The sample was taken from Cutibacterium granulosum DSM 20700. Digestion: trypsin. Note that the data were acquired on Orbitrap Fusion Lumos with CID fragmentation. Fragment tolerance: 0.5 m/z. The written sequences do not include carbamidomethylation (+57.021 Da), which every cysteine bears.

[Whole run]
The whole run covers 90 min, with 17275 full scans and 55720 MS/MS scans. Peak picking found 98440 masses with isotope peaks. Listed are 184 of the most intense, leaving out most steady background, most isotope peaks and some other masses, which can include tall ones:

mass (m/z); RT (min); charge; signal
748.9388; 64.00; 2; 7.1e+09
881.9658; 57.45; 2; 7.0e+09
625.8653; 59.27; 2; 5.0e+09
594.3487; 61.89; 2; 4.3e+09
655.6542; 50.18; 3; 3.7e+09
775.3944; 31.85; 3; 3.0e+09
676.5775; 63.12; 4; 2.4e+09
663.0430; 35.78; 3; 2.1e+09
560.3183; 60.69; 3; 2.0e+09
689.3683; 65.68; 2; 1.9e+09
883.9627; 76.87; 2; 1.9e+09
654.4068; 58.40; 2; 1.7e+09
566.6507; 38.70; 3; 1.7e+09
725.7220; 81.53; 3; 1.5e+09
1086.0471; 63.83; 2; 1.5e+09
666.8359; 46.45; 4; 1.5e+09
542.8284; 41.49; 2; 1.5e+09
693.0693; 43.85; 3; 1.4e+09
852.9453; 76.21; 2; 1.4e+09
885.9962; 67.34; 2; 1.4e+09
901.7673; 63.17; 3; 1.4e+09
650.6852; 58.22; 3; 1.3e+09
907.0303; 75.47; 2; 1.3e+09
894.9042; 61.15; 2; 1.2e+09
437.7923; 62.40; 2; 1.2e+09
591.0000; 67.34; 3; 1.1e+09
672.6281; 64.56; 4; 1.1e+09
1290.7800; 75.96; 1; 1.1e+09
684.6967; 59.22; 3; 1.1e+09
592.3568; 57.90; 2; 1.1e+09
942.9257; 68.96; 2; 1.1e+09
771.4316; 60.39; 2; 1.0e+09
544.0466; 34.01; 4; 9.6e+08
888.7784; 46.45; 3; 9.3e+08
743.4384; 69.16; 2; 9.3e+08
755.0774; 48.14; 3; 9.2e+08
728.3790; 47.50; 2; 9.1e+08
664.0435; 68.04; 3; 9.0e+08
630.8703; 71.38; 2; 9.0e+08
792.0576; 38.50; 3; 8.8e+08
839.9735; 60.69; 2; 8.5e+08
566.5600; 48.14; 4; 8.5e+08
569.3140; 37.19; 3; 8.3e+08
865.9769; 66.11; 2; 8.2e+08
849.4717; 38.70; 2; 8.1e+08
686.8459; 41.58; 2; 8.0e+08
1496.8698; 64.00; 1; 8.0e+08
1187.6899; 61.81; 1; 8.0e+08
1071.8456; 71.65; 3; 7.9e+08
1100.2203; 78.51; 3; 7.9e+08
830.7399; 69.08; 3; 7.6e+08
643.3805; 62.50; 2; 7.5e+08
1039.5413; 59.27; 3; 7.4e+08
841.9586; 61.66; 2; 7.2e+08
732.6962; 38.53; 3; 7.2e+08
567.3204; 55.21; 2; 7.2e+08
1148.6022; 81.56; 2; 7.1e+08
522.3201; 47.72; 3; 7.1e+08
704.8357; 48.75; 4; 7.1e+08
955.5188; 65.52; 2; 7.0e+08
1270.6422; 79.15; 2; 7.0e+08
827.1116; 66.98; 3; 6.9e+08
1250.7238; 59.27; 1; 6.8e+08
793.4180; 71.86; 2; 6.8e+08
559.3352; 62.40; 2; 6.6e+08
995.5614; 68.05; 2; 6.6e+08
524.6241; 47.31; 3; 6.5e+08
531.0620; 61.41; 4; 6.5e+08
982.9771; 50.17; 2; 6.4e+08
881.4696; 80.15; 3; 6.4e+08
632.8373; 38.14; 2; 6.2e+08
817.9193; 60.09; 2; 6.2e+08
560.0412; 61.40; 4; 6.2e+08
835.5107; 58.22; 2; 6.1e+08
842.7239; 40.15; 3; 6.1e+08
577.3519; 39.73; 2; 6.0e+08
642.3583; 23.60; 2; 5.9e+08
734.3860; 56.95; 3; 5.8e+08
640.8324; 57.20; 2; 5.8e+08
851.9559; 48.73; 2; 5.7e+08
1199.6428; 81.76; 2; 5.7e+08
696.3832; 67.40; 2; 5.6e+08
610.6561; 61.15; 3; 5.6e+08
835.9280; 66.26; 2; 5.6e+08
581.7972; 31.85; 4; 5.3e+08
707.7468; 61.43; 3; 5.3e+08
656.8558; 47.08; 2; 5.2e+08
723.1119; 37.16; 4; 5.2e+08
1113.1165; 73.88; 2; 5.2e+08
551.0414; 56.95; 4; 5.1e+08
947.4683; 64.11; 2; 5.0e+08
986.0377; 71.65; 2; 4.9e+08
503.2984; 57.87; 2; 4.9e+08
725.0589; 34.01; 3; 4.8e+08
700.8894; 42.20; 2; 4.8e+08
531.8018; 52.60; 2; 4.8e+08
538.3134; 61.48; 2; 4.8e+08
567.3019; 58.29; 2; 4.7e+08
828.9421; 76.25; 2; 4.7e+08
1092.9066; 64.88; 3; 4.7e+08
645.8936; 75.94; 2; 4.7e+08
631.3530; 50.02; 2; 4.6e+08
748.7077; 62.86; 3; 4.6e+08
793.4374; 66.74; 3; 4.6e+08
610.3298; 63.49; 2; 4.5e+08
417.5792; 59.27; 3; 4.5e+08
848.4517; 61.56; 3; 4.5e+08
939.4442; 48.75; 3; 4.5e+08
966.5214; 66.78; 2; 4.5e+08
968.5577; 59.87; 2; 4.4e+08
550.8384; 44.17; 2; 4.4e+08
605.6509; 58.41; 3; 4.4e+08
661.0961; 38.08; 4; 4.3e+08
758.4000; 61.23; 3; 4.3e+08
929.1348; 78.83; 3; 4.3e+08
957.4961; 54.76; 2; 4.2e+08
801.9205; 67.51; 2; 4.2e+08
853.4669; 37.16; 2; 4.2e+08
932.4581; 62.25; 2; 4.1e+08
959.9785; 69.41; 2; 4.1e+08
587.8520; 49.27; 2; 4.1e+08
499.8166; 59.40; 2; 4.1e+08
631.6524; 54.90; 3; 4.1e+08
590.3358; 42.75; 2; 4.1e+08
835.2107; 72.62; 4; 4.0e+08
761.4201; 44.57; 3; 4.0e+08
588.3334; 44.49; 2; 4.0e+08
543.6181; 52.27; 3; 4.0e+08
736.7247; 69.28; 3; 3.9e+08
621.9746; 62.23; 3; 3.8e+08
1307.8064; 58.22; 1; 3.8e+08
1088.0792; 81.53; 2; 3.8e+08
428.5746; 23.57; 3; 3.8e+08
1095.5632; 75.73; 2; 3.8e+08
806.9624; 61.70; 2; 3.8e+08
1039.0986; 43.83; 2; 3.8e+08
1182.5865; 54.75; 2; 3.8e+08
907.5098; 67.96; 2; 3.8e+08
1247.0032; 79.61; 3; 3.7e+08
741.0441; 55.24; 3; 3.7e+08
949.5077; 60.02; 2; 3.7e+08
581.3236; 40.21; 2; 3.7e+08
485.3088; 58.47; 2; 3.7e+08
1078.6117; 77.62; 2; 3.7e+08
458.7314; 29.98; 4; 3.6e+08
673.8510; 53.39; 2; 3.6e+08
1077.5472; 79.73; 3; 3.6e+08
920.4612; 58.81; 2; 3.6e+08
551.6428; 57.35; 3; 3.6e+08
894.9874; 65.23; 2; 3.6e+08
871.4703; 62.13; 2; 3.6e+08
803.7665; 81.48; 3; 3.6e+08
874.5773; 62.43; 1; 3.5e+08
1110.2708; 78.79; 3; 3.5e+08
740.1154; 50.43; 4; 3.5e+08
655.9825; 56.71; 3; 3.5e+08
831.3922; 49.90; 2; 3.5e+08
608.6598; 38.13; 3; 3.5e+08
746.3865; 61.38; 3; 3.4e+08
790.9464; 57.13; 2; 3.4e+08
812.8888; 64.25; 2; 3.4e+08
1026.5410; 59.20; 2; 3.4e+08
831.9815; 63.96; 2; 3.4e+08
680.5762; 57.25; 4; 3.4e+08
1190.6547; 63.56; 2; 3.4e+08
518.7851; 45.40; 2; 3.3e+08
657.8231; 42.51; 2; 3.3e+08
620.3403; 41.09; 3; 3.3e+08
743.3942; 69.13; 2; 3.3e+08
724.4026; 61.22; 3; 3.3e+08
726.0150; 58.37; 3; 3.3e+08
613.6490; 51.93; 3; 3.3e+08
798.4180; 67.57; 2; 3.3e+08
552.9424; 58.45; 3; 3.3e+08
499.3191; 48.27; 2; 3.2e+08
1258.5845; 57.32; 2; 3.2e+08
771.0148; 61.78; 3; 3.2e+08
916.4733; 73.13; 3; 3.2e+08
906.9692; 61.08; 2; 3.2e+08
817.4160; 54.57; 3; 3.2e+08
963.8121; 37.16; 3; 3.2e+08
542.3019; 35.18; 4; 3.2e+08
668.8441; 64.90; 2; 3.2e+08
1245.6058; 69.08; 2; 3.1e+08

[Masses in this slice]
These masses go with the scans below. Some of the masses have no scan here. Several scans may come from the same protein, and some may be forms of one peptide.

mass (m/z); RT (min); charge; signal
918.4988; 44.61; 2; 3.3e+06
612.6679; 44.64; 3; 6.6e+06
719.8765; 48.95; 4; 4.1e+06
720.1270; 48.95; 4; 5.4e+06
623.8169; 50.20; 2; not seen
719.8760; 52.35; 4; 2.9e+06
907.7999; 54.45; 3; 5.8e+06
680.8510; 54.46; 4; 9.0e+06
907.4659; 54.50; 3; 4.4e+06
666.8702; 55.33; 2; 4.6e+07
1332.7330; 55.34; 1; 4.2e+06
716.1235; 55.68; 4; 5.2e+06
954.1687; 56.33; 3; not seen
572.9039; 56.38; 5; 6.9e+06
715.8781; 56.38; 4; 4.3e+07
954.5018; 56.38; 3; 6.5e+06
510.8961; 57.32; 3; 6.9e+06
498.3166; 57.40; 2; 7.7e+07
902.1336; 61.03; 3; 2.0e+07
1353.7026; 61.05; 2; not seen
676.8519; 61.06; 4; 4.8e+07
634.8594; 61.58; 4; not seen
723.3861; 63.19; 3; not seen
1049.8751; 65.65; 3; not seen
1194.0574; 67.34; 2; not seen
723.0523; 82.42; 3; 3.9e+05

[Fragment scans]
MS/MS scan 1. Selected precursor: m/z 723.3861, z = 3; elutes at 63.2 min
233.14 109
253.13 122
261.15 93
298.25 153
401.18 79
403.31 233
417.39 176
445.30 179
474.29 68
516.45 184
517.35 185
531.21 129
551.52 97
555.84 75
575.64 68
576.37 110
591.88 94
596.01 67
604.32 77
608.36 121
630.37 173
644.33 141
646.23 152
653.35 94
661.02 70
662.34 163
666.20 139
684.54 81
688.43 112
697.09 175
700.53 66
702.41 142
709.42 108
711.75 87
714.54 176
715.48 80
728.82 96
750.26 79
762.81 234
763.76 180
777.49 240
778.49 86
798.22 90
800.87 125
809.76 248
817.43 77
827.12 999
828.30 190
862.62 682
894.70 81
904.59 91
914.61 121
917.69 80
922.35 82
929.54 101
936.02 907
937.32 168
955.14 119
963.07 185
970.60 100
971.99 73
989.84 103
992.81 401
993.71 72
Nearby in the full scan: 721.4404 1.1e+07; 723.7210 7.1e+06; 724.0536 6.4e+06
Proposed peptide: IAIFAGAGVEGAHDEVLALADK as its M+1 isotope
ID confidence: almost certain
Next best: n/a
From: Pyruvate dehydrogenase (L860_02975, A0A9X5R426)
Ion assignments: b3 (298.25) | b4 (445.30) | b5 (516.45) | y5 (517.35) | y10 2+ (555.84) | y6 (630.37) | b7 (644.33) | y13 2+ (684.54) | y16 2+ (798.22) | b10 (929.54)

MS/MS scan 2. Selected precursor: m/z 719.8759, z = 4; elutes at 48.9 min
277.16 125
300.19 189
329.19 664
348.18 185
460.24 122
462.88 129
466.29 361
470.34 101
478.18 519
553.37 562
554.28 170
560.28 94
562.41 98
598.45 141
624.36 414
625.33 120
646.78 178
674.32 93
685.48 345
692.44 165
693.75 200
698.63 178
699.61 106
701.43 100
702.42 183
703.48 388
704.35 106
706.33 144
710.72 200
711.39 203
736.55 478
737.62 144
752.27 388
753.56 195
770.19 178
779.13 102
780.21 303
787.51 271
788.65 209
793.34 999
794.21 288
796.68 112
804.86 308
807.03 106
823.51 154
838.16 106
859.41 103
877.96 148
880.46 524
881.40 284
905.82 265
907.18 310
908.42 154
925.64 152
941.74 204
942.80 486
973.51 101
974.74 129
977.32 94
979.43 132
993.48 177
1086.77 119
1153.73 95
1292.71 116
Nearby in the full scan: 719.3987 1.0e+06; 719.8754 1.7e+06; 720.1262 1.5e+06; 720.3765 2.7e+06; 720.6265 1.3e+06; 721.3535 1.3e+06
Proposed peptide: RLIGSFLHGSM[Oxidation]ANALPMALGAQASHPGR
ID confidence: almost certain
Next best: n/a
From: Pyruvate dehydrogenase (L860_02975, A0A9X5R426)
Ion assignments: y5 2+ (277.16) | y3 (329.19) | b8 2+ (462.88) | y4 (466.29) | y5 (553.37) | y5 isotope (554.28) | y12 2+ (598.45) | y6 (624.36) | y6 isotope (625.33) | b6 (674.32) | b20 3+ (685.48) | y14 2+ (703.48) | b14 2+ (736.55) | y7 (752.27) | b7 (787.51) | b15 2+ (793.34) | b24 3+ (804.86) | y8 (823.51) | y9 (880.46) | y9 isotope (881.40) | b17 2+ (907.18) | b18 2+ (942.80) | y20 2+ (977.32) | y10 (993.48) | b23-H2O 2+ (1153.73) | y13 (1292.71)

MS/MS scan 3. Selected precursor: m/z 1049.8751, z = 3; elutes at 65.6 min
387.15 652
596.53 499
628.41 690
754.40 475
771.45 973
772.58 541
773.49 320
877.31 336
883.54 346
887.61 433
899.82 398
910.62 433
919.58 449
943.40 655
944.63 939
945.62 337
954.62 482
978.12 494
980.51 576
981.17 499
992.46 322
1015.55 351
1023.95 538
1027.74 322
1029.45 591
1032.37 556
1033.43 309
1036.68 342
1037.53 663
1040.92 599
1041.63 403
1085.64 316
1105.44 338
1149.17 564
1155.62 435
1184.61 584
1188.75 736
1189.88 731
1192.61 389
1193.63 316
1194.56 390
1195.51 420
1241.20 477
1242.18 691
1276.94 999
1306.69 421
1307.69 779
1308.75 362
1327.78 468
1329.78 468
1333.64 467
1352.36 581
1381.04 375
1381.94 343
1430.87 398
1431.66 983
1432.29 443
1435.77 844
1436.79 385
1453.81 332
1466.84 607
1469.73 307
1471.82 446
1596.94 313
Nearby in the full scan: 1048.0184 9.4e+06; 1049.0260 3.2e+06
Proposed peptide: SQAPVLAIASHIPSVQIGAN[Deamidated]YFQETHPDR
ID confidence: about even
Next best: SQAPVLAIASHIPSVQIGANYFQ[Deamidated]ETHPDR (about even)
Too few site-determining ions to place the modification firmly.
From: Pyruvate dehydrogenase (L860_02975, A0A9X5R426)
Ion assignments under the best match: y3 (387.15) | b6 (596.53) | y6 (754.40) | y17 2+ (980.51) | y8 (1029.45) | y20 2+ (1149.17) | y21 2+ (1184.61) | b12 (1188.75) | y9 (1192.61) | y9 isotope (1193.63) | y22 2+ (1241.20) | y23 2+ (1276.94) | y10 (1307.69) | y10 isotope (1308.75) | y24 2+ (1333.64) | y26 2+ (1431.66) | y12 (1435.77) | y12 isotope (1436.79) | y27 2+ (1466.84) | b15 (1471.82)

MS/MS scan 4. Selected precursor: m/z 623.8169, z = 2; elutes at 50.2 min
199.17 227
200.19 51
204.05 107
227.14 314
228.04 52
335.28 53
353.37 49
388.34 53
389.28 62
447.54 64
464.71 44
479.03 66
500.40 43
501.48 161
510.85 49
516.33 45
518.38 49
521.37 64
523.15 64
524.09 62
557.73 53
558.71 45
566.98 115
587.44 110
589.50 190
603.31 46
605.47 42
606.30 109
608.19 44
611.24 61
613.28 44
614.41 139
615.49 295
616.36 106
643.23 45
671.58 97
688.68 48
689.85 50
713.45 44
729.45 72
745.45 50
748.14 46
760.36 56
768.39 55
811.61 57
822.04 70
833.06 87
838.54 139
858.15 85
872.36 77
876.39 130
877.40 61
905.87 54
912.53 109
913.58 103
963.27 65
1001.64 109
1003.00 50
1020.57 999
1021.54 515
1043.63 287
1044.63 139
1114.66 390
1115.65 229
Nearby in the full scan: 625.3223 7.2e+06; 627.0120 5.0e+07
Proposed peptide: LIGSFLHGSMAN
ID confidence: almost certain
Next best: n/a
From: Pyruvate dehydrogenase (L860_02975, A0A9X5R426)
Ion assignments: a2 (199.17) | y2 (204.05) | b2 (227.14) | y3 (335.28) | b4-H2O (353.37) | b5-H2O (500.40) | y10 2+ (510.85) | b5 (518.38) | b6-H2O (613.28) | y7 (729.45) | b7 (768.39) | y8 (876.39) | y8 isotope (877.40) | b9 (912.53) | y10 (1020.57) | y10 isotope (1021.54) | b10 (1043.63) | b10 isotope (1044.63) | b11 (1114.66) | b11 isotope (1115.65)

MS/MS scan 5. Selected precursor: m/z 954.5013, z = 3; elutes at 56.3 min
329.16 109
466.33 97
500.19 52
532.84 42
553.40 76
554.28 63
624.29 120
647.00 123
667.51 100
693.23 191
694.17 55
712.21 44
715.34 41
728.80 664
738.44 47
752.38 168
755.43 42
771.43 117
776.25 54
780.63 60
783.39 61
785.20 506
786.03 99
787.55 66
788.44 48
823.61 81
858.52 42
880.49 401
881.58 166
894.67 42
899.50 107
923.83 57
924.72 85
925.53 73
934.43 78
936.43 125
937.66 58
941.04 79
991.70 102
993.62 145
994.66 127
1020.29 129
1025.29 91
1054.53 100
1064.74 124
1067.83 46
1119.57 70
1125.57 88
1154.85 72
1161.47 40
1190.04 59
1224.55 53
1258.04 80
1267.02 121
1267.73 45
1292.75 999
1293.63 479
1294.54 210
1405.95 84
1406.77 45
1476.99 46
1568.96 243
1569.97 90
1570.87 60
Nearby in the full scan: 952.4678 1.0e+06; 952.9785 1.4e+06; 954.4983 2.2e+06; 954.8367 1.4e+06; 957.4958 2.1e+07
Against scan 2, the neutral mass is about 14.99 Da lighter. The peaks in common include scan 2's y3, y4, y5, y6, y7, y9, y10 and y13. Moved by the same mass, divided by the ion's charge: that scan's b14 2+ to 728.80, b17 2+ to 899.50.
Proposed peptide: RLIGSFLHGSMAN[Deamidated]ALPMALGAQASHPGR
ID confidence: highly likely
Next best: n/a
From: Pyruvate dehydrogenase (L860_02975, A0A9X5R426)
Ion assignments: y3 (329.16) | y4 (466.33) | y11 2+ (532.84) | y5 (553.40) | y6 (624.29) | y13 2+ or y20 3+ (647.00) | b14 2+ (728.80) | y7 (752.38) | b15 2+ (785.20) | b7 (787.55) | y8 or y17-NH3 2+ (823.61) | y9 (880.49) | y9 isotope (881.58) | b17 2+ (899.50) | b8 (924.72) | y19 2+ (941.04) | b19 2+ (991.70) | y10 (993.62) | b20 2+ (1020.29) | y11 (1064.74) | b22 2+ (1119.57) | b25 2+ (1267.02) | y13 (1292.75) | y13 isotope (1293.63)

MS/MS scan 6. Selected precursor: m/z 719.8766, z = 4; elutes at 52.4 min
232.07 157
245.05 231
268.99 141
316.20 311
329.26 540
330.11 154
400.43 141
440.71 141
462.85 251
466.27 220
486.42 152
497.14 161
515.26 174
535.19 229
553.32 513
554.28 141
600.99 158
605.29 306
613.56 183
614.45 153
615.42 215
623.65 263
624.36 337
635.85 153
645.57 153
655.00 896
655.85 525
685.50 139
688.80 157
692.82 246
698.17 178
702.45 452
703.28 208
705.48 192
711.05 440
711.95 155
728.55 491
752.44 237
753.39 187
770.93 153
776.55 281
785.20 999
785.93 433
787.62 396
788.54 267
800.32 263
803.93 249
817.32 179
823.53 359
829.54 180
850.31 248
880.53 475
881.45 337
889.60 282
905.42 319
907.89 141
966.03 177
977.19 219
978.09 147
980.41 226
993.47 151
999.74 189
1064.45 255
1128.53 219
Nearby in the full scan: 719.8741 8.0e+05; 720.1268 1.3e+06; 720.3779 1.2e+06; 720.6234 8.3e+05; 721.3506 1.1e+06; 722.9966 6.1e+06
Same precursor as scan 2, but 4 min later. A modification may sit on another residue here, which would move the fragments between the two sites. The peaks in common include that scan's y4, y5, y6, y7, y8, y9, y10 and y20 2+.
Proposed peptide: RLIGSFLHGSMANALPM[Oxidation]ALGAQASHPGR
ID confidence: almost certain
Next best: n/a
From: Pyruvate dehydrogenase (L860_02975, A0A9X5R426)
Ion assignments: y2 (232.07) | y3 (329.26) | b8 2+ (462.85) | y4 (466.27) | y5 (553.32) | y5 isotope (554.28) | b17 3+ (605.29) | y6 (624.36) | b12 2+ (635.85) | y13 2+ (655.00) | b14 2+ (728.55) | y7 (752.44) | b15 2+ (785.20) | b7 (787.62) | y16 2+ (803.93) | y8 (823.53) | y9 (880.53) | y9 isotope (881.45) | y18 2+ (905.42) | y20 2+ (977.19) | y10 (993.47)

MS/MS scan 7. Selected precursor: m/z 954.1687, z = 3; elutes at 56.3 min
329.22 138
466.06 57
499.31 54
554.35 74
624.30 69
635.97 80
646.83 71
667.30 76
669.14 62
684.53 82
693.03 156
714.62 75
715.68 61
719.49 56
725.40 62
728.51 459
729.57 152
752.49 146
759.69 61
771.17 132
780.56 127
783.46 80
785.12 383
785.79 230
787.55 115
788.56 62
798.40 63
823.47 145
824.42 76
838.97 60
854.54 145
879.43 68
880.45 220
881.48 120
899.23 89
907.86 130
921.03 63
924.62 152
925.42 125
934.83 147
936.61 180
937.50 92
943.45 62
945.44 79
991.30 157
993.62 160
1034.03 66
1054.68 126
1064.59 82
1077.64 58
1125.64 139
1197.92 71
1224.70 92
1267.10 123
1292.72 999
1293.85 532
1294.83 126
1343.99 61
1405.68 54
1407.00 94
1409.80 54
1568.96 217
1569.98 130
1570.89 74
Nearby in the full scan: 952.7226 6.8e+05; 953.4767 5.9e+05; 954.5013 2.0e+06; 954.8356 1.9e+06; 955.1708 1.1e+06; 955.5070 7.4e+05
Against scan 5, the neutral mass is about 1.00 Da lighter. Shared peaks include scan 5's b25 2+, y3, y6, y7, y9, y10, y11 and y13.
Proposed peptide: RLIGSFLHGSMANALPMALGAQASHPGR
ID confidence: almost certain
Next best: n/a
From: Pyruvate dehydrogenase (L860_02975, A0A9X5R426)
Ion assignments: y3 (329.22) | y6 (624.30) | b12 2+ (635.97) | b13 2+ (693.03) | b14-H2O 2+ (719.49) | b14 2+ (728.51) | y7 (752.49) | b15 2+ (785.12) | b7 (787.55) | b7 isotope (788.56) | y8 (823.47) | y8 isotope (824.42) | y9 (880.45) | y9 isotope (881.48) | b17 2+ (899.23) | b8 (924.62) | b18 2+ (934.83) | b19 2+ (991.30) | y10 (993.62) | y11 (1064.59) | b25 2+ (1267.10) | y13 (1292.72) | y13 isotope (1293.85) | y14 (1405.68) | b15 (1568.96) | b15 isotope (1569.98)

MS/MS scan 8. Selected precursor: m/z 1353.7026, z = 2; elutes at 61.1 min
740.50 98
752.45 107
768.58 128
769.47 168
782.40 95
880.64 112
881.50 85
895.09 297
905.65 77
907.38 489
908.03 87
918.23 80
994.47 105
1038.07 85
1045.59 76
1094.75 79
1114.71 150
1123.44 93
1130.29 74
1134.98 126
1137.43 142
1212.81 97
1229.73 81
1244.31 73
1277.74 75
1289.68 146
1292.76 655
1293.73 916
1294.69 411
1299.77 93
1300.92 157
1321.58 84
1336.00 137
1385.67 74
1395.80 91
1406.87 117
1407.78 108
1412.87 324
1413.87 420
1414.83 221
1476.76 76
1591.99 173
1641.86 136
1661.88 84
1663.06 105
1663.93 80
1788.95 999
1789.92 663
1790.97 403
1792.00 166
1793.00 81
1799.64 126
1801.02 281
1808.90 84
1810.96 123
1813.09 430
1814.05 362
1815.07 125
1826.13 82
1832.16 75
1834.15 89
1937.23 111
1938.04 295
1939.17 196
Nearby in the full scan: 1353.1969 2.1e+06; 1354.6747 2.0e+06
Proposed peptide: LIGSFLHGSMAN[Deamidated]ALPMALGAQASHPGR as its M+1 isotope
ID confidence: highly likely
Next best: n/a
From: Pyruvate dehydrogenase (L860_02975, A0A9X5R426)
Ion assignments: a7 (740.50) | y7 (752.45) | b7 (768.58) | y9 (880.64) | y21 2+ (1038.07) | y22 2+ (1094.75) | b11 (1114.71) | b12-NH3 (1212.81) | b12 (1229.73) | y13 (1292.76) | b14-H2O (1395.80) | b14 (1413.87) | b14 isotope (1414.83) | y15 (1476.76) | y16 (1591.99) | b16 (1641.86) | y17 (1663.06) | y17 isotope (1663.93) | b18 (1826.13) | y20 (1938.04) | y20 isotope (1939.17)

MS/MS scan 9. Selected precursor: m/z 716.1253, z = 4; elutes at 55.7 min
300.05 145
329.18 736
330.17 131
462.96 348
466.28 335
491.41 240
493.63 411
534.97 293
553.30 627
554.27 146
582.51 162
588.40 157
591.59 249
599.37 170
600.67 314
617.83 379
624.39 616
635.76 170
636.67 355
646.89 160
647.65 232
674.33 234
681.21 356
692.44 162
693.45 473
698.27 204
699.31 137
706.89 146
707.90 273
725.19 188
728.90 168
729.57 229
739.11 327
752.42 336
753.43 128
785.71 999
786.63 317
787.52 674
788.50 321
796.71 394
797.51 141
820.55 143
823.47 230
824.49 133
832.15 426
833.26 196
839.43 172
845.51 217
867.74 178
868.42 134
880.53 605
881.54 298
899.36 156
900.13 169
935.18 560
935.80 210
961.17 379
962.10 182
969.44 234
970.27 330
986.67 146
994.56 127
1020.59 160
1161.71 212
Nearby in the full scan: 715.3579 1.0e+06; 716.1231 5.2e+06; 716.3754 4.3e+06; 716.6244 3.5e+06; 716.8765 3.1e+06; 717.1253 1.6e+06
Same neutral mass as scan 5, at another charge. Recurring here: that scan's b14 2+, b17 2+, y3, y4, y5, y6, y7 and y9.
Proposed peptide: RLIGSFLHGSMAN[Deamidated]ALPMALGAQASHPGR
ID confidence: almost certain
Next best: n/a
From: Pyruvate dehydrogenase (L860_02975, A0A9X5R426)
Ion assignments: y3 (329.18) | b8 2+ (462.96) | y4 (466.28) | b9 2+ (491.41) | b10 2+ (534.97) | y5 (553.30) | y5 isotope (554.27) | y6 (624.39) | y13 2+ or y20 3+ (646.89) | b13 2+ (693.45) | b14 2+ (728.90) | y15 2+ (739.11) | y7 (752.42) | y7 isotope (753.43) | b15 2+ (785.71) | b7 (787.52) | b7 isotope (788.50) | y16 2+ (796.71) | y8 (823.47) | y8 isotope (824.49) | y17 2+ (832.15) | y9 (880.53) | y9 isotope (881.54) | b17 2+ (899.36) | b18 2+ (935.18) | y20 2+ (969.44)

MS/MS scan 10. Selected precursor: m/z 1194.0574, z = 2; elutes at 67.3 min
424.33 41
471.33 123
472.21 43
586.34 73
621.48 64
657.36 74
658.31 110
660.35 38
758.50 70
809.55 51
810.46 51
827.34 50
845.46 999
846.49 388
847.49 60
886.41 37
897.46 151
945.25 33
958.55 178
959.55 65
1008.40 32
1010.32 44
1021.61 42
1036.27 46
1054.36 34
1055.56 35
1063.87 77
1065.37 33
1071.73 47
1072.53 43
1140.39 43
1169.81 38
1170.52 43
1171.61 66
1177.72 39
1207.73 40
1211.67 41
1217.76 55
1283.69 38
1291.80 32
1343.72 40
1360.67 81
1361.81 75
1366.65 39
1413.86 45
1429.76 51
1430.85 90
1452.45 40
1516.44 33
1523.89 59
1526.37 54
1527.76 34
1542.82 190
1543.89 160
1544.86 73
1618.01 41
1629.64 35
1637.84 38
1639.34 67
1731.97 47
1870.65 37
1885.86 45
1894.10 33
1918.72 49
Proposed peptide: LFLECSNYCELISTADQAPR
ID confidence: almost certain
Next best: n/a
From: Pyruvate dehydrogenase (L860_02975, A0A9X5R426)
Ion assignments: y4 (471.33) | y4 isotope (472.21) | y5 (586.34) | y6 (657.36) | y7 (758.50) | y8 (845.46) | y8 isotope (846.49) | y9 (958.55) | y9 isotope (959.55) | y10 (1071.73) | b9-NH3 (1170.52) | y12-NH3 (1343.72) | y12 (1360.67) | y12 isotope (1361.81) | b11 (1429.76) | y13 (1523.89) | b12 (1542.82) | b12 isotope (1543.89) | b13 (1629.64) | y14 (1637.84)

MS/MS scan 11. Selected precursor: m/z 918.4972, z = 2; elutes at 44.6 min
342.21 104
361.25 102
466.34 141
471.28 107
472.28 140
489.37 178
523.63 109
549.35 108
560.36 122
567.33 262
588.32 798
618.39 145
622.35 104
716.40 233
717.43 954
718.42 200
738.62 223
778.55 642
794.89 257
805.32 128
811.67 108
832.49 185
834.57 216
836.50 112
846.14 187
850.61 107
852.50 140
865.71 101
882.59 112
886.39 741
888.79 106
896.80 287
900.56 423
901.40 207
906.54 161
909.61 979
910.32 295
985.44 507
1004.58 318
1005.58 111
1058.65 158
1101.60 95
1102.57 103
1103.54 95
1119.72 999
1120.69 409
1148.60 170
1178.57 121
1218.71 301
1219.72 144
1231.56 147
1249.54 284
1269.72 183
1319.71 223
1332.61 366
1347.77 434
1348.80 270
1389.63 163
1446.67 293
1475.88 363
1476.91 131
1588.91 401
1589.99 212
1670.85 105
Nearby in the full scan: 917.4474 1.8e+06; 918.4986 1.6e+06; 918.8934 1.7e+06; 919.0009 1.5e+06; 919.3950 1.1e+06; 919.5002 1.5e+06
Proposed peptide: RPVLTPNPEDVEQLTK
ID confidence: almost certain
Next best: n/a
From: Pyruvate dehydrogenase (L860_02975, A0A9X5R426)
Ion assignments: y3 (361.25) | b4 (466.34) | y4-H2O (471.28) | y4-NH3 or y8-H2O 2+ (472.28) | y4 (489.37) | b5-H2O (549.35) | b10 2+ (560.36) | b5 (567.33) | y5 (618.39) | y6 (717.43) | y6 isotope (718.42) | b13 2+ (738.62) | b7 (778.55) | y7 (832.49) | prec-H2O 2+ (909.61) | b9 (1004.58) | b9 isotope (1005.58) | y9 (1058.65) | b10-H2O (1101.60) | b10-NH3 (1102.57) | b10 (1119.72) | b10 isotope (1120.69) | b11 (1218.71) | b11 isotope (1219.72) | y11 (1269.72) | b12 (1347.77) | b12 isotope (1348.80) | b13 (1475.88) | b13 isotope (1476.91) | b14 (1588.91) | b14 isotope (1589.99)

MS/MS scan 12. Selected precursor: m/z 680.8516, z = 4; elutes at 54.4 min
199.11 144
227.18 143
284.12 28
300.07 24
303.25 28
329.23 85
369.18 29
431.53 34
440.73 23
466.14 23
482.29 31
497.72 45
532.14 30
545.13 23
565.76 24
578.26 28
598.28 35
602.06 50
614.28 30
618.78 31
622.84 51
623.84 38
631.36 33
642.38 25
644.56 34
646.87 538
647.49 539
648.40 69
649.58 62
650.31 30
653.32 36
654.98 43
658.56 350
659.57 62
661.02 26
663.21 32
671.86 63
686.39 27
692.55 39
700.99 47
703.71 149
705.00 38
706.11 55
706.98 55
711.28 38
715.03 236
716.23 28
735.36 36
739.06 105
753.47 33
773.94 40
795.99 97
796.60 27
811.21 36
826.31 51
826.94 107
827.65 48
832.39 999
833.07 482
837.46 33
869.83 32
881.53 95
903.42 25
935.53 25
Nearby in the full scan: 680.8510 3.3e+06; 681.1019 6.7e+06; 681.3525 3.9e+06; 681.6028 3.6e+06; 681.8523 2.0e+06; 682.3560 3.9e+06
Relative to scan 2, the neutral mass is about 156.10 Da lighter. The peaks in common include that scan's y3, y4 and y14 2+. Shifted by that mass, divided by the ion's charge: scan 2's b7 to 631.36 (b6 here), b14 2+ to 658.56 (b13 2+ here), b15 2+ to 715.03 (b14 2+ here).
Proposed peptide: LIGSFLHGSM[Oxidation]ANALPMALGAQASHPGR
ID confidence: almost certain
Next best: n/a
From: Pyruvate dehydrogenase (L860_02975, A0A9X5R426)
Ion assignments: a2 (199.11) | b2 (227.18) | b3 (284.12) | y3 (329.23) | y4 (466.14) | b6 (631.36) | y13 2+ (646.87) | b13 2+ (658.56) | y14 2+ (703.71) | b14 2+ (715.03) | y15 2+ (739.06) | y16 2+ (795.99) | y25 3+ (832.39)

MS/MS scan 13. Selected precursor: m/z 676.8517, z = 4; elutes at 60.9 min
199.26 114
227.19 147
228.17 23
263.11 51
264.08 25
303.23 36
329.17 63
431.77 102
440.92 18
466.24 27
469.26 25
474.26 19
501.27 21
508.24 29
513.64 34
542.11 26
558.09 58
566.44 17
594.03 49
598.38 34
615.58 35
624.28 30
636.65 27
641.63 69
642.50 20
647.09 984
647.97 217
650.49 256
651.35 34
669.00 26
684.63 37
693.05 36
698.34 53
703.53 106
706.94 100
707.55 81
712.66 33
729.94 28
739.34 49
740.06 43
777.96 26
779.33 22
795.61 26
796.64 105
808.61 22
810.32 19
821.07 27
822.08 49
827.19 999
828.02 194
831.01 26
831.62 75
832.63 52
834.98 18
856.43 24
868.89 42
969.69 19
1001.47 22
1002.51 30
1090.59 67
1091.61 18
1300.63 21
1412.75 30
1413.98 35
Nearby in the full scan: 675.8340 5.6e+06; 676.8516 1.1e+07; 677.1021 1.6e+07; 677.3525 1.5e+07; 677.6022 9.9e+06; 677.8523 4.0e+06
Compared with scan 12, the neutral mass is about 16.00 Da lighter. The peaks in common include that scan's b2, y3, y4, y13 2+ and y14 2+. Shifted by that mass, divided by the ion's charge: that scan's b13 2+ to 650.49, b14 2+ to 706.94, y25 3+ to 827.19.
Proposed peptide: LIGSFLHGSMANALPMALGAQASHPGR
ID confidence: almost certain
Next best: n/a
From: Pyruvate dehydrogenase (L860_02975, A0A9X5R426)
Ion assignments: a2 (199.26) | b2 (227.19) | y3 (329.17) | y13 3+ (431.77) | y4 (466.24) | y6 (624.28) | y13 2+ (647.09) | b13 2+ (650.49) | y14 2+ (703.53) | b14 2+ (706.94) | y25 3+ (827.19) | y17 2+ (831.62) | b17 2+ (856.43) | b14 (1412.75)

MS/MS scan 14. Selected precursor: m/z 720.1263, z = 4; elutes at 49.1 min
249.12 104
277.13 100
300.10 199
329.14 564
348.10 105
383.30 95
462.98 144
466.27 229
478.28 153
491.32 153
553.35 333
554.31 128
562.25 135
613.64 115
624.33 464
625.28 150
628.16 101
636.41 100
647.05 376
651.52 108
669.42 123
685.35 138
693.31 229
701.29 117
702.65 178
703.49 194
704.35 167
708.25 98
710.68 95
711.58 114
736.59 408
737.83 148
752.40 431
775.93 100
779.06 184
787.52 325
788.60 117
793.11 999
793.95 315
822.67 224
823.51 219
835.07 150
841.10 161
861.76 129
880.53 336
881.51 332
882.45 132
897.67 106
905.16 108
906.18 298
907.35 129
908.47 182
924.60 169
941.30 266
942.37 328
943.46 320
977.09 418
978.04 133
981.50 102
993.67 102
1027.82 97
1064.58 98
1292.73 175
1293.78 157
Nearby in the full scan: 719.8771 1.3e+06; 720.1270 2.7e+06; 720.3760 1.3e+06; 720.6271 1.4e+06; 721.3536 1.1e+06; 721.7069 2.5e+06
Proposed peptide: RLIGSFLHGSM[Oxidation]ANALPMALGAQASHPGR as its M+1 isotope
ID confidence: almost certain
Next best: n/a
From: Pyruvate dehydrogenase (L860_02975, A0A9X5R426)
Ion assignments: y5 2+ (277.13) | y3 (329.14) | b3 (383.30) | b8 2+ (462.98) | y4 (466.27) | b9 2+ or b14 3+ (491.32) | y5 (553.35) | y5 isotope (554.31) | y6 (624.33) | y6 isotope (625.28) | y13 2+ (647.05) | y14 2+ (703.49) | b14 2+ (736.59) | y7 (752.40) | b7 (787.52) | b7 isotope (788.60) | b15 2+ (793.11) | y9 (880.53) | y18 2+ (905.16) | b8 (924.60) | b18 2+ (942.37) | y20 2+ (977.09) | b9 (981.50) | y10 (993.67) | b20 2+ (1027.82) | y11 (1064.58) | y13 (1292.73) | y13 isotope (1293.78)

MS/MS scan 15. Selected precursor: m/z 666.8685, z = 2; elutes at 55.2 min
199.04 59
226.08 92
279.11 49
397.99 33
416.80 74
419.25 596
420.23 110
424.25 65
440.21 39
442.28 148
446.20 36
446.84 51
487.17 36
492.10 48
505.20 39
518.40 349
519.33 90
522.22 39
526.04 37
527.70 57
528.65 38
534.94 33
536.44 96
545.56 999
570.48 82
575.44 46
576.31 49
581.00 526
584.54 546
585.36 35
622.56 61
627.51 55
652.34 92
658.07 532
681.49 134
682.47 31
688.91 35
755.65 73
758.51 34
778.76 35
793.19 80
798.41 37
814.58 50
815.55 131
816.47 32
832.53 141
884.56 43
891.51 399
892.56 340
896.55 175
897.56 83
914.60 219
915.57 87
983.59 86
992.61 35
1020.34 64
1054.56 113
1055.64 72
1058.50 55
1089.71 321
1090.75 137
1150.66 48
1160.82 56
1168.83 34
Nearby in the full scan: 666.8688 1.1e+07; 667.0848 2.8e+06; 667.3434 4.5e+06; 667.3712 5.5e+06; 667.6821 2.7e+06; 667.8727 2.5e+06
Proposed peptide: ATAPTPLYVPFR
ID confidence: almost certain
Next best: n/a
From: Pyruvate dehydrogenase (L860_02975, A0A9X5R426)
Ion assignments: b3-H2O (226.08) | y6 2+ (397.99) | y3 (419.25) | y3 isotope (420.23) | b5-H2O (424.25) | b5 (442.28) | y4 (518.40) | y4 isotope (519.33) | y9-H2O 2+ (536.44) | y9 2+ (545.56) | y10 2+ (581.00) | b7 (652.34) | prec-H2O 2+ (658.07) | y5 (681.49) | y5 isotope (682.47) | b8 (815.55) | b8 isotope (816.47) | y7 (891.51) | b9-H2O (896.55) | b9-H2O isotope (897.56) | b9 (914.60) | b9 isotope (915.57) | a10 (983.59) | y8 (992.61) | y9 (1089.71) | y9 isotope (1090.75) | y10 (1160.82)

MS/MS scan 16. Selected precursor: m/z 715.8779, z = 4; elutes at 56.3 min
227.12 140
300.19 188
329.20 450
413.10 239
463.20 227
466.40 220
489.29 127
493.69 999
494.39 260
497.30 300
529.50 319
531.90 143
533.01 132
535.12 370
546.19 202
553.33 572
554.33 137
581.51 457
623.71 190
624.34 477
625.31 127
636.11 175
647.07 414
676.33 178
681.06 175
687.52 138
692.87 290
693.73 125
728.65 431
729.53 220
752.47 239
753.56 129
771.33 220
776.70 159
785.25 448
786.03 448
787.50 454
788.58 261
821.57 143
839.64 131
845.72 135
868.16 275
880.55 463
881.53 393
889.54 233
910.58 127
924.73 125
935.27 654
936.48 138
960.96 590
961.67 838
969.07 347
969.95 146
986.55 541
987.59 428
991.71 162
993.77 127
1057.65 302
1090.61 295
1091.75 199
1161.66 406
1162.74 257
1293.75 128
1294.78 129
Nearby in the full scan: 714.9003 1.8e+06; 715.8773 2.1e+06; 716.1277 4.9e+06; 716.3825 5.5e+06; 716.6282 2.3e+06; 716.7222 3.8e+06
The same neutral mass as scan 7, in a different charge state and at about the same time. Recurring here: that scan's b12 2+, b13 2+, b14 2+, b15 2+, y3, y6, y7 and y9.
Proposed peptide: RLIGSFLHGSMANALPMALGAQASHPGR
ID confidence: almost certain
Next best: n/a
From: Pyruvate dehydrogenase (L860_02975, A0A9X5R426)
Ion assignments: y3 (329.20) | y4 (466.40) | y10 2+ (497.30) | b10 2+ (535.12) | y5 (553.33) | y5 isotope (554.33) | y6 (624.34) | y6 isotope (625.31) | b12 2+ (636.11) | b13 2+ (692.87) | b14 2+ (728.65) | y7 (752.47) | y7 isotope (753.56) | b15 2+ (785.25) | b7 (787.50) | b7 isotope (788.58) | y9 (880.55) | y20 2+ (969.07)

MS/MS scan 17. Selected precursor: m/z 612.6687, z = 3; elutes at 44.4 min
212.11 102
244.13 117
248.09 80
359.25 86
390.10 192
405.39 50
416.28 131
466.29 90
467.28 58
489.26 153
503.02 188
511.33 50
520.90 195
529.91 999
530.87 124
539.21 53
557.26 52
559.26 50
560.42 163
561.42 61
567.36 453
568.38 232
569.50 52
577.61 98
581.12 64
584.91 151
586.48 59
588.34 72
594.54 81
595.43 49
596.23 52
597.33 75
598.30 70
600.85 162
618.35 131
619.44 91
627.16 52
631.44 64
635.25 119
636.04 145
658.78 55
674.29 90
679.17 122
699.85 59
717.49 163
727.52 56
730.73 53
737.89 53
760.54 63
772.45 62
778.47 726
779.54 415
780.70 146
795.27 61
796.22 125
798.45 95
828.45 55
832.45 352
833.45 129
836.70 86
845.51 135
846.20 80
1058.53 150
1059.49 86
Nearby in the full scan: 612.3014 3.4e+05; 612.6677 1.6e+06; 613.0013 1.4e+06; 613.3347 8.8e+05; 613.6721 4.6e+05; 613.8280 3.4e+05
Same neutral mass as scan 11, in a different charge state and at about the same time. Shared peaks include scan 11's b5, b7, b10 2+, y4, y5, y6, y7 and y9.
Proposed peptide: RPVLTPNPEDVEQLTK
ID confidence: almost certain
Next best: n/a
From: Pyruvate dehydrogenase (L860_02975, A0A9X5R426)
Ion assignments: y2 (248.09) | y6 2+ (359.25) | b4 (466.29) | y4 (489.26) | b9 2+ (503.02) | y9-H2O 2+ (520.90) | y9 2+ (529.91) | b10 2+ (560.42) | b5 (567.36) | b11-H2O 2+ (600.85) | y5 (618.35) | y11 2+ (635.25) | b12 2+ (674.29) | y6 (717.49) | b7-H2O (760.54) | b7 (778.47) | b7 isotope (779.54) | y7 (832.45) | y7 isotope (833.45) | b15 2+ (845.51) | y9 (1058.53) | y9 isotope (1059.49)

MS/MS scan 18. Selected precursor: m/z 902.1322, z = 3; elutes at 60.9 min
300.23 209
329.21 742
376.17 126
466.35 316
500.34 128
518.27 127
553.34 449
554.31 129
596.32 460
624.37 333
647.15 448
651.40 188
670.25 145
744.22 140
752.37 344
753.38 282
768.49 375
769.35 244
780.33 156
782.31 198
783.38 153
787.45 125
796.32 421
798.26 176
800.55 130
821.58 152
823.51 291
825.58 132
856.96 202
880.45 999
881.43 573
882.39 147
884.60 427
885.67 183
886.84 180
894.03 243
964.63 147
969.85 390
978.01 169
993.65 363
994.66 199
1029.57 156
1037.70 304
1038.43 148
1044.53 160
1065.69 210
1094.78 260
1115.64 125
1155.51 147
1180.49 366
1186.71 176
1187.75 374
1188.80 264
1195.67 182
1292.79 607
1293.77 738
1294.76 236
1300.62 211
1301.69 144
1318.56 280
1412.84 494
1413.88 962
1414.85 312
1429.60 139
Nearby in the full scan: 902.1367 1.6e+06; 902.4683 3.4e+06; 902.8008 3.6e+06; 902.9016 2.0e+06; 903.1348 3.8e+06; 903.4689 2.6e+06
The same neutral mass as scan 13, in a different charge state and at about the same time. Shared peaks include scan 13's b14, y3, y4, y6 and y13 2+.
Proposed peptide: LIGSFLHGSMANALPMALGAQASHPGR
ID confidence: almost certain
Next best: n/a
From: Pyruvate dehydrogenase (L860_02975, A0A9X5R426)
Ion assignments: y3 (329.21) | y4 (466.35) | b5-H2O (500.34) | b5 (518.27) | y5 (553.34) | y5 isotope (554.31) | y6 (624.37) | y13 2+ (647.15) | y7 (752.37) | b7 (768.49) | y16 2+ (796.32) | y8 (823.51) | b8 (825.58) | y9 (880.45) | y9 isotope (881.43) | a9 (884.60) | y10 (993.65) | y10 isotope (994.66) | y21 2+ (1037.70) | y12 (1195.67) | y13 (1292.79) | b14 (1412.84)

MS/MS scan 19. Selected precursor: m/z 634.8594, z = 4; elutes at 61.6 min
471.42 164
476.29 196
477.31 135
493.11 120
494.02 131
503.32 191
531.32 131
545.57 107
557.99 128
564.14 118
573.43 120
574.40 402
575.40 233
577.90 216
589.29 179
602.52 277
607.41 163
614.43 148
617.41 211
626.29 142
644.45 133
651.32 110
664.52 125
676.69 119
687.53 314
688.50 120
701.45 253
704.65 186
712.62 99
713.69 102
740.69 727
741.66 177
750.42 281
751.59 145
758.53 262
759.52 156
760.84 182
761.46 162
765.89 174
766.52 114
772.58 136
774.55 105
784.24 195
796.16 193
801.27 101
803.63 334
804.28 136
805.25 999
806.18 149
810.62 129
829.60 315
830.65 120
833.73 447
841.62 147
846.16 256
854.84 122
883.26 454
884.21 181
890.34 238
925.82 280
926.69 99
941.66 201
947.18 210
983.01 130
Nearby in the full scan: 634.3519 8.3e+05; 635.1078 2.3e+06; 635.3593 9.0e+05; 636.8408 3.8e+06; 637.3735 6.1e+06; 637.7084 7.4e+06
Proposed peptide: KIAIFAGAGVEGAHDEVLALADKLK
ID confidence: almost certain
Next best: n/a
From: Pyruvate dehydrogenase (L860_02975, A0A9X5R426)
Ion assignments: y4 (503.32) | b12 2+ (557.99) | b5 (573.43) | y5 (574.40) | b6 (644.45) | y12 2+ (676.69) | y6 (687.53) | y6 isotope (688.50) | b7 (701.45) | y14 2+ (740.69) | y7 (758.53) | y7 isotope (759.52) | b8 (772.58) | b16 2+ (784.24) | y24 3+ (803.63) | y15 2+ (805.25) | b9 (829.60) | b9 isotope (830.65) | b17 2+ (833.73) | y17 2+ (883.26) | b19 2+ (925.82) | y19 2+ (947.18)

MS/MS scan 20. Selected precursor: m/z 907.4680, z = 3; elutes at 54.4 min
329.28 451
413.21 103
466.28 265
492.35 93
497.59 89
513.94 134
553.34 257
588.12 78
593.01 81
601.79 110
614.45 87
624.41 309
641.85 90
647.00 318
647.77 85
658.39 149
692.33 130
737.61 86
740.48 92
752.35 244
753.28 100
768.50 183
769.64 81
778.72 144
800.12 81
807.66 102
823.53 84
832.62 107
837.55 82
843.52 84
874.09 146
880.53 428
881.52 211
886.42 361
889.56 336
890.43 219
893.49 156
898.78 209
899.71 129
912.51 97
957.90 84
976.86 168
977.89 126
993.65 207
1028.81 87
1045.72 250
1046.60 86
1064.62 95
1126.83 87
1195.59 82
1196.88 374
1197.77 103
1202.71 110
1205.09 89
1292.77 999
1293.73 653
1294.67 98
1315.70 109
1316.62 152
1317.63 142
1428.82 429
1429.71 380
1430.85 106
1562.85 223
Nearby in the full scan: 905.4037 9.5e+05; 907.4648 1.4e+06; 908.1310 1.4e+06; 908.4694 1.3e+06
The same neutral mass as scan 12, at another charge and at about the same time. Shared peaks include scan 12's b13 2+, y3, y4 and y13 2+.
Proposed peptide: LIGSFLHGSM[Oxidation]ANALPMALGAQASHPGR
ID confidence: almost certain
Next best: n/a
From: Pyruvate dehydrogenase (L860_02975, A0A9X5R426)
Ion assignments: y3 (329.28) | y4 (466.28) | y10 2+ (497.59) | y5 (553.34) | y6 (624.41) | y13 2+ (647.00) | b13 2+ (658.39) | a7 (740.48) | y7 (752.35) | y7 isotope (753.28) | b7 (768.50) | b7 isotope (769.64) | y8 (823.53) | y9 (880.53) | y9 isotope (881.52) | y10 (993.65) | y21 2+ (1045.72) | y11 (1064.62) | y12 (1195.59) | b24 2+ (1196.88) | y13 (1292.77) | y13 isotope (1293.73) | b13 (1315.70) | b14 (1428.82) | b14 isotope (1429.71)

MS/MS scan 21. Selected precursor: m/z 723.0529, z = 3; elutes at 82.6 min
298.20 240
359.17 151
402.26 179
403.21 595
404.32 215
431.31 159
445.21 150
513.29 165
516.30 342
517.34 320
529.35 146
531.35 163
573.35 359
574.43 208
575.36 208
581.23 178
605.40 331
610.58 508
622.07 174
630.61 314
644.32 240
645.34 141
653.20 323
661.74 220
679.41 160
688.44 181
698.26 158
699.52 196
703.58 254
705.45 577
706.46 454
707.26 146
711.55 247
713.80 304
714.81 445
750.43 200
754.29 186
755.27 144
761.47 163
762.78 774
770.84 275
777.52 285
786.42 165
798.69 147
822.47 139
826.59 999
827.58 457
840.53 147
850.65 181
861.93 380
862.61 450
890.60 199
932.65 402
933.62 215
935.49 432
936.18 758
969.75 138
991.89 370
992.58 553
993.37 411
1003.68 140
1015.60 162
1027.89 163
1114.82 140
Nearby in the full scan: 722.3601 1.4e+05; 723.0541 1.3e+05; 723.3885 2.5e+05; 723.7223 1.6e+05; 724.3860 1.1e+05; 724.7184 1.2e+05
Proposed peptide: IAIFAGAGVEGAHDEVLALADK
ID confidence: highly likely
Next best: n/a
From: Pyruvate dehydrogenase (L860_02975, A0A9X5R426)
Ion assignments: b3 (298.20) | b4 (445.21) | b5 (516.30) | b12 2+ (529.35) | b6 (573.35) | y6 (630.61) | b7 (644.32) | y15 2+ (762.78) | y17 2+ (826.59) | y8-H2O (840.53) | y18 2+ or b18 2+ (861.93) | y19 2+ (935.49) | y20 2+ (991.89) | y21 2+ (1027.89)

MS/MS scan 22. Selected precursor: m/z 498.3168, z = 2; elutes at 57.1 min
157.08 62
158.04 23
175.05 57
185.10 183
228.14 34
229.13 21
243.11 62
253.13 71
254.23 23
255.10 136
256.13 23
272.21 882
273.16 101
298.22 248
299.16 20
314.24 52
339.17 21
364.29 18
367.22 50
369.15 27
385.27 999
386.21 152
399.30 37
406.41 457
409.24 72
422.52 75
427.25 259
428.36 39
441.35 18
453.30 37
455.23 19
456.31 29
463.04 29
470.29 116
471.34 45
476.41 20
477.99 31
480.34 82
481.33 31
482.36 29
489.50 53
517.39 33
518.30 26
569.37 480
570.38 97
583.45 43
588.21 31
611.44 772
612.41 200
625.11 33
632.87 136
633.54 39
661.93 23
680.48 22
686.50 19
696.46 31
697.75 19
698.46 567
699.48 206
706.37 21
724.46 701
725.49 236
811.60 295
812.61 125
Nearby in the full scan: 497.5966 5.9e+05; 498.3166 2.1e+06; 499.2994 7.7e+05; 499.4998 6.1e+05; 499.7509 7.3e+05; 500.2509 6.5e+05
Proposed peptide: ALIEAILPR
ID confidence: almost certain
Next best: n/a
From: Pyruvate dehydrogenase (L860_02975, A0A9X5R426)
Ion assignments: y1 (175.05) | b2 (185.10) | y2-NH3 (255.10) | y2 (272.21) | b3 (298.22) | y3-H2O (367.22) | y3 (385.27) | y3 isotope (386.21) | a4 (399.30) | y7 2+ (406.41) | b4-H2O (409.24) | b4 (427.25) | b4 isotope (428.36) | a5 (470.29) | b5-H2O or y4-H2O (480.34) | y5 (569.37) | y5 isotope (570.38) | b6 (611.44) | b6 isotope (612.41) | y6-H2O (680.48) | a7 (696.46) | y6 (698.46) | y6 isotope (699.48) | b7-H2O (706.37) | b7 (724.46) | b7 isotope (725.49) | y7 (811.60) | y7 isotope (812.61)

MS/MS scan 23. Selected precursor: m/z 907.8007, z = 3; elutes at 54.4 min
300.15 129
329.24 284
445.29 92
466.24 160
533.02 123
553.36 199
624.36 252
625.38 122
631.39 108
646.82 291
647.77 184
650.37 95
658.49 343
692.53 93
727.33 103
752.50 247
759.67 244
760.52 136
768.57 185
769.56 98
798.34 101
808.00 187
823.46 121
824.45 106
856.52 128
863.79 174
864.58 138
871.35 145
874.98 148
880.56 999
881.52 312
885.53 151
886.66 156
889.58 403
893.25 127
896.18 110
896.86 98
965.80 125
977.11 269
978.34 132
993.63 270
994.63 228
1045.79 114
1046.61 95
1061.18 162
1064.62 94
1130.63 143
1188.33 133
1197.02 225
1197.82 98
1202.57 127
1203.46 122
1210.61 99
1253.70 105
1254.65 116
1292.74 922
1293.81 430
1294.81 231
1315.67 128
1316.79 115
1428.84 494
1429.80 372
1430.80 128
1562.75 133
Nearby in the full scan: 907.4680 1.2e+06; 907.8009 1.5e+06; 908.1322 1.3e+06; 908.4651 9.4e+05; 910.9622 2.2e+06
Proposed peptide: LIGSFLHGSM[Oxidation]ANALPMALGAQASHPGR as its M+1 isotope
ID confidence: almost certain
Next best: n/a
From: Pyruvate dehydrogenase (L860_02975, A0A9X5R426)
Ion assignments: y3 (329.24) | y4 (466.24) | y11 2+ (533.02) | y5 (553.36) | y6 (624.36) | y6 isotope (625.38) | b6 (631.39) | y13 2+ (646.82) | b13 2+ (658.49) | y7 (752.50) | b7 (768.57) | b7 isotope (769.56) | y8 (823.46) | y9 (880.56) | y9 isotope (881.52) | y18-H2O 2+ (896.18) | y20 2+ (977.11) | y10 (993.63) | y21 2+ (1045.79) | y11 (1064.62) | b11 (1130.63) | b24 2+ (1197.02) | y13 (1292.74) | y13 isotope (1293.81) | b13 (1315.67) | b13 isotope (1316.79) | b14 (1428.84) | b14 isotope (1429.80)

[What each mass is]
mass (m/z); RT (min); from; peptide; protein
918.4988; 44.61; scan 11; RPVLTPNPEDVEQLTK; Pyruvate dehydrogenase (A0A9X5R426)
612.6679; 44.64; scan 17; RPVLTPNPEDVEQLTK; Pyruvate dehydrogenase (A0A9X5R426)
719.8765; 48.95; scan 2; RLIGSFLHGSM[Oxidation]ANALPMALGAQASHPGR; Pyruvate dehydrogenase (A0A9X5R426)
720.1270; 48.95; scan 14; RLIGSFLHGSM[Oxidation]ANALPMALGAQASHPGR as its M+1 isotope; Pyruvate dehydrogenase (A0A9X5R426)
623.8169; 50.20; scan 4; LIGSFLHGSMAN; Pyruvate dehydrogenase (A0A9X5R426)
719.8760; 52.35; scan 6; RLIGSFLHGSMANALPM[Oxidation]ALGAQASHPGR; Pyruvate dehydrogenase (A0A9X5R426)
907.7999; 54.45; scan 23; LIGSFLHGSM[Oxidation]ANALPMALGAQASHPGR as its M+1 isotope; Pyruvate dehydrogenase (A0A9X5R426)
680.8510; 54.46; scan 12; LIGSFLHGSM[Oxidation]ANALPMALGAQASHPGR; Pyruvate dehydrogenase (A0A9X5R426)
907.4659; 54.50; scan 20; LIGSFLHGSM[Oxidation]ANALPMALGAQASHPGR; Pyruvate dehydrogenase (A0A9X5R426)
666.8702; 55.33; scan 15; ATAPTPLYVPFR; Pyruvate dehydrogenase (A0A9X5R426)
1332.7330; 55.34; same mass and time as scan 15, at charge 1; ATAPTPLYVPFR; Pyruvate dehydrogenase (A0A9X5R426)
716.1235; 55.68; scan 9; RLIGSFLHGSMAN[Deamidated]ALPMALGAQASHPGR; Pyruvate dehydrogenase (A0A9X5R426)
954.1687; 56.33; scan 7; RLIGSFLHGSMANALPMALGAQASHPGR; Pyruvate dehydrogenase (A0A9X5R426)
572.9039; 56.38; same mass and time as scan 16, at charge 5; RLIGSFLHGSMANALPMALGAQASHPGR; Pyruvate dehydrogenase (A0A9X5R426)
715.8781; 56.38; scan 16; RLIGSFLHGSMANALPMALGAQASHPGR; Pyruvate dehydrogenase (A0A9X5R426)
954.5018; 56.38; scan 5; RLIGSFLHGSMAN[Deamidated]ALPMALGAQASHPGR; Pyruvate dehydrogenase (A0A9X5R426)
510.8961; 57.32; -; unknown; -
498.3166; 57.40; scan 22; ALIEAILPR; Pyruvate dehydrogenase (A0A9X5R426)
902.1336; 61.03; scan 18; LIGSFLHGSMANALPMALGAQASHPGR; Pyruvate dehydrogenase (A0A9X5R426)
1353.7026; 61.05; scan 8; LIGSFLHGSMAN[Deamidated]ALPMALGAQASHPGR as its M+1 isotope; Pyruvate dehydrogenase (A0A9X5R426)
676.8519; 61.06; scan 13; LIGSFLHGSMANALPMALGAQASHPGR; Pyruvate dehydrogenase (A0A9X5R426)
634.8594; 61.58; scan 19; KIAIFAGAGVEGAHDEVLALADKLK; Pyruvate dehydrogenase (A0A9X5R426)
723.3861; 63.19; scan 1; IAIFAGAGVEGAHDEVLALADK as its M+1 isotope; Pyruvate dehydrogenase (A0A9X5R426)
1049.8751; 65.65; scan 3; SQAPVLAIASHIPSVQIGAN[Deamidated]YFQETHPDR (site uncertain); Pyruvate dehydrogenase (A0A9X5R426)
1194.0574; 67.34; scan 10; LFLECSNYCELISTADQAPR; Pyruvate dehydrogenase (A0A9X5R426)
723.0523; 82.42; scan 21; IAIFAGAGVEGAHDEVLALADK; Pyruvate dehydrogenase (A0A9X5R426)

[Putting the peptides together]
- Scans 1, 2, 3, 4, 5, 6, 7, 8, 9, 10, 11, 12, 13, 14, 15, 16, 17, 18, 19, 20, 21, 22 and 23: 10 peptides of Pyruvate dehydrogenase (L860_02975, A0A9X5R426). These scans cover residues 105-153, 182-209, 216-240, 326-334 and 412-439 of its 590 residues.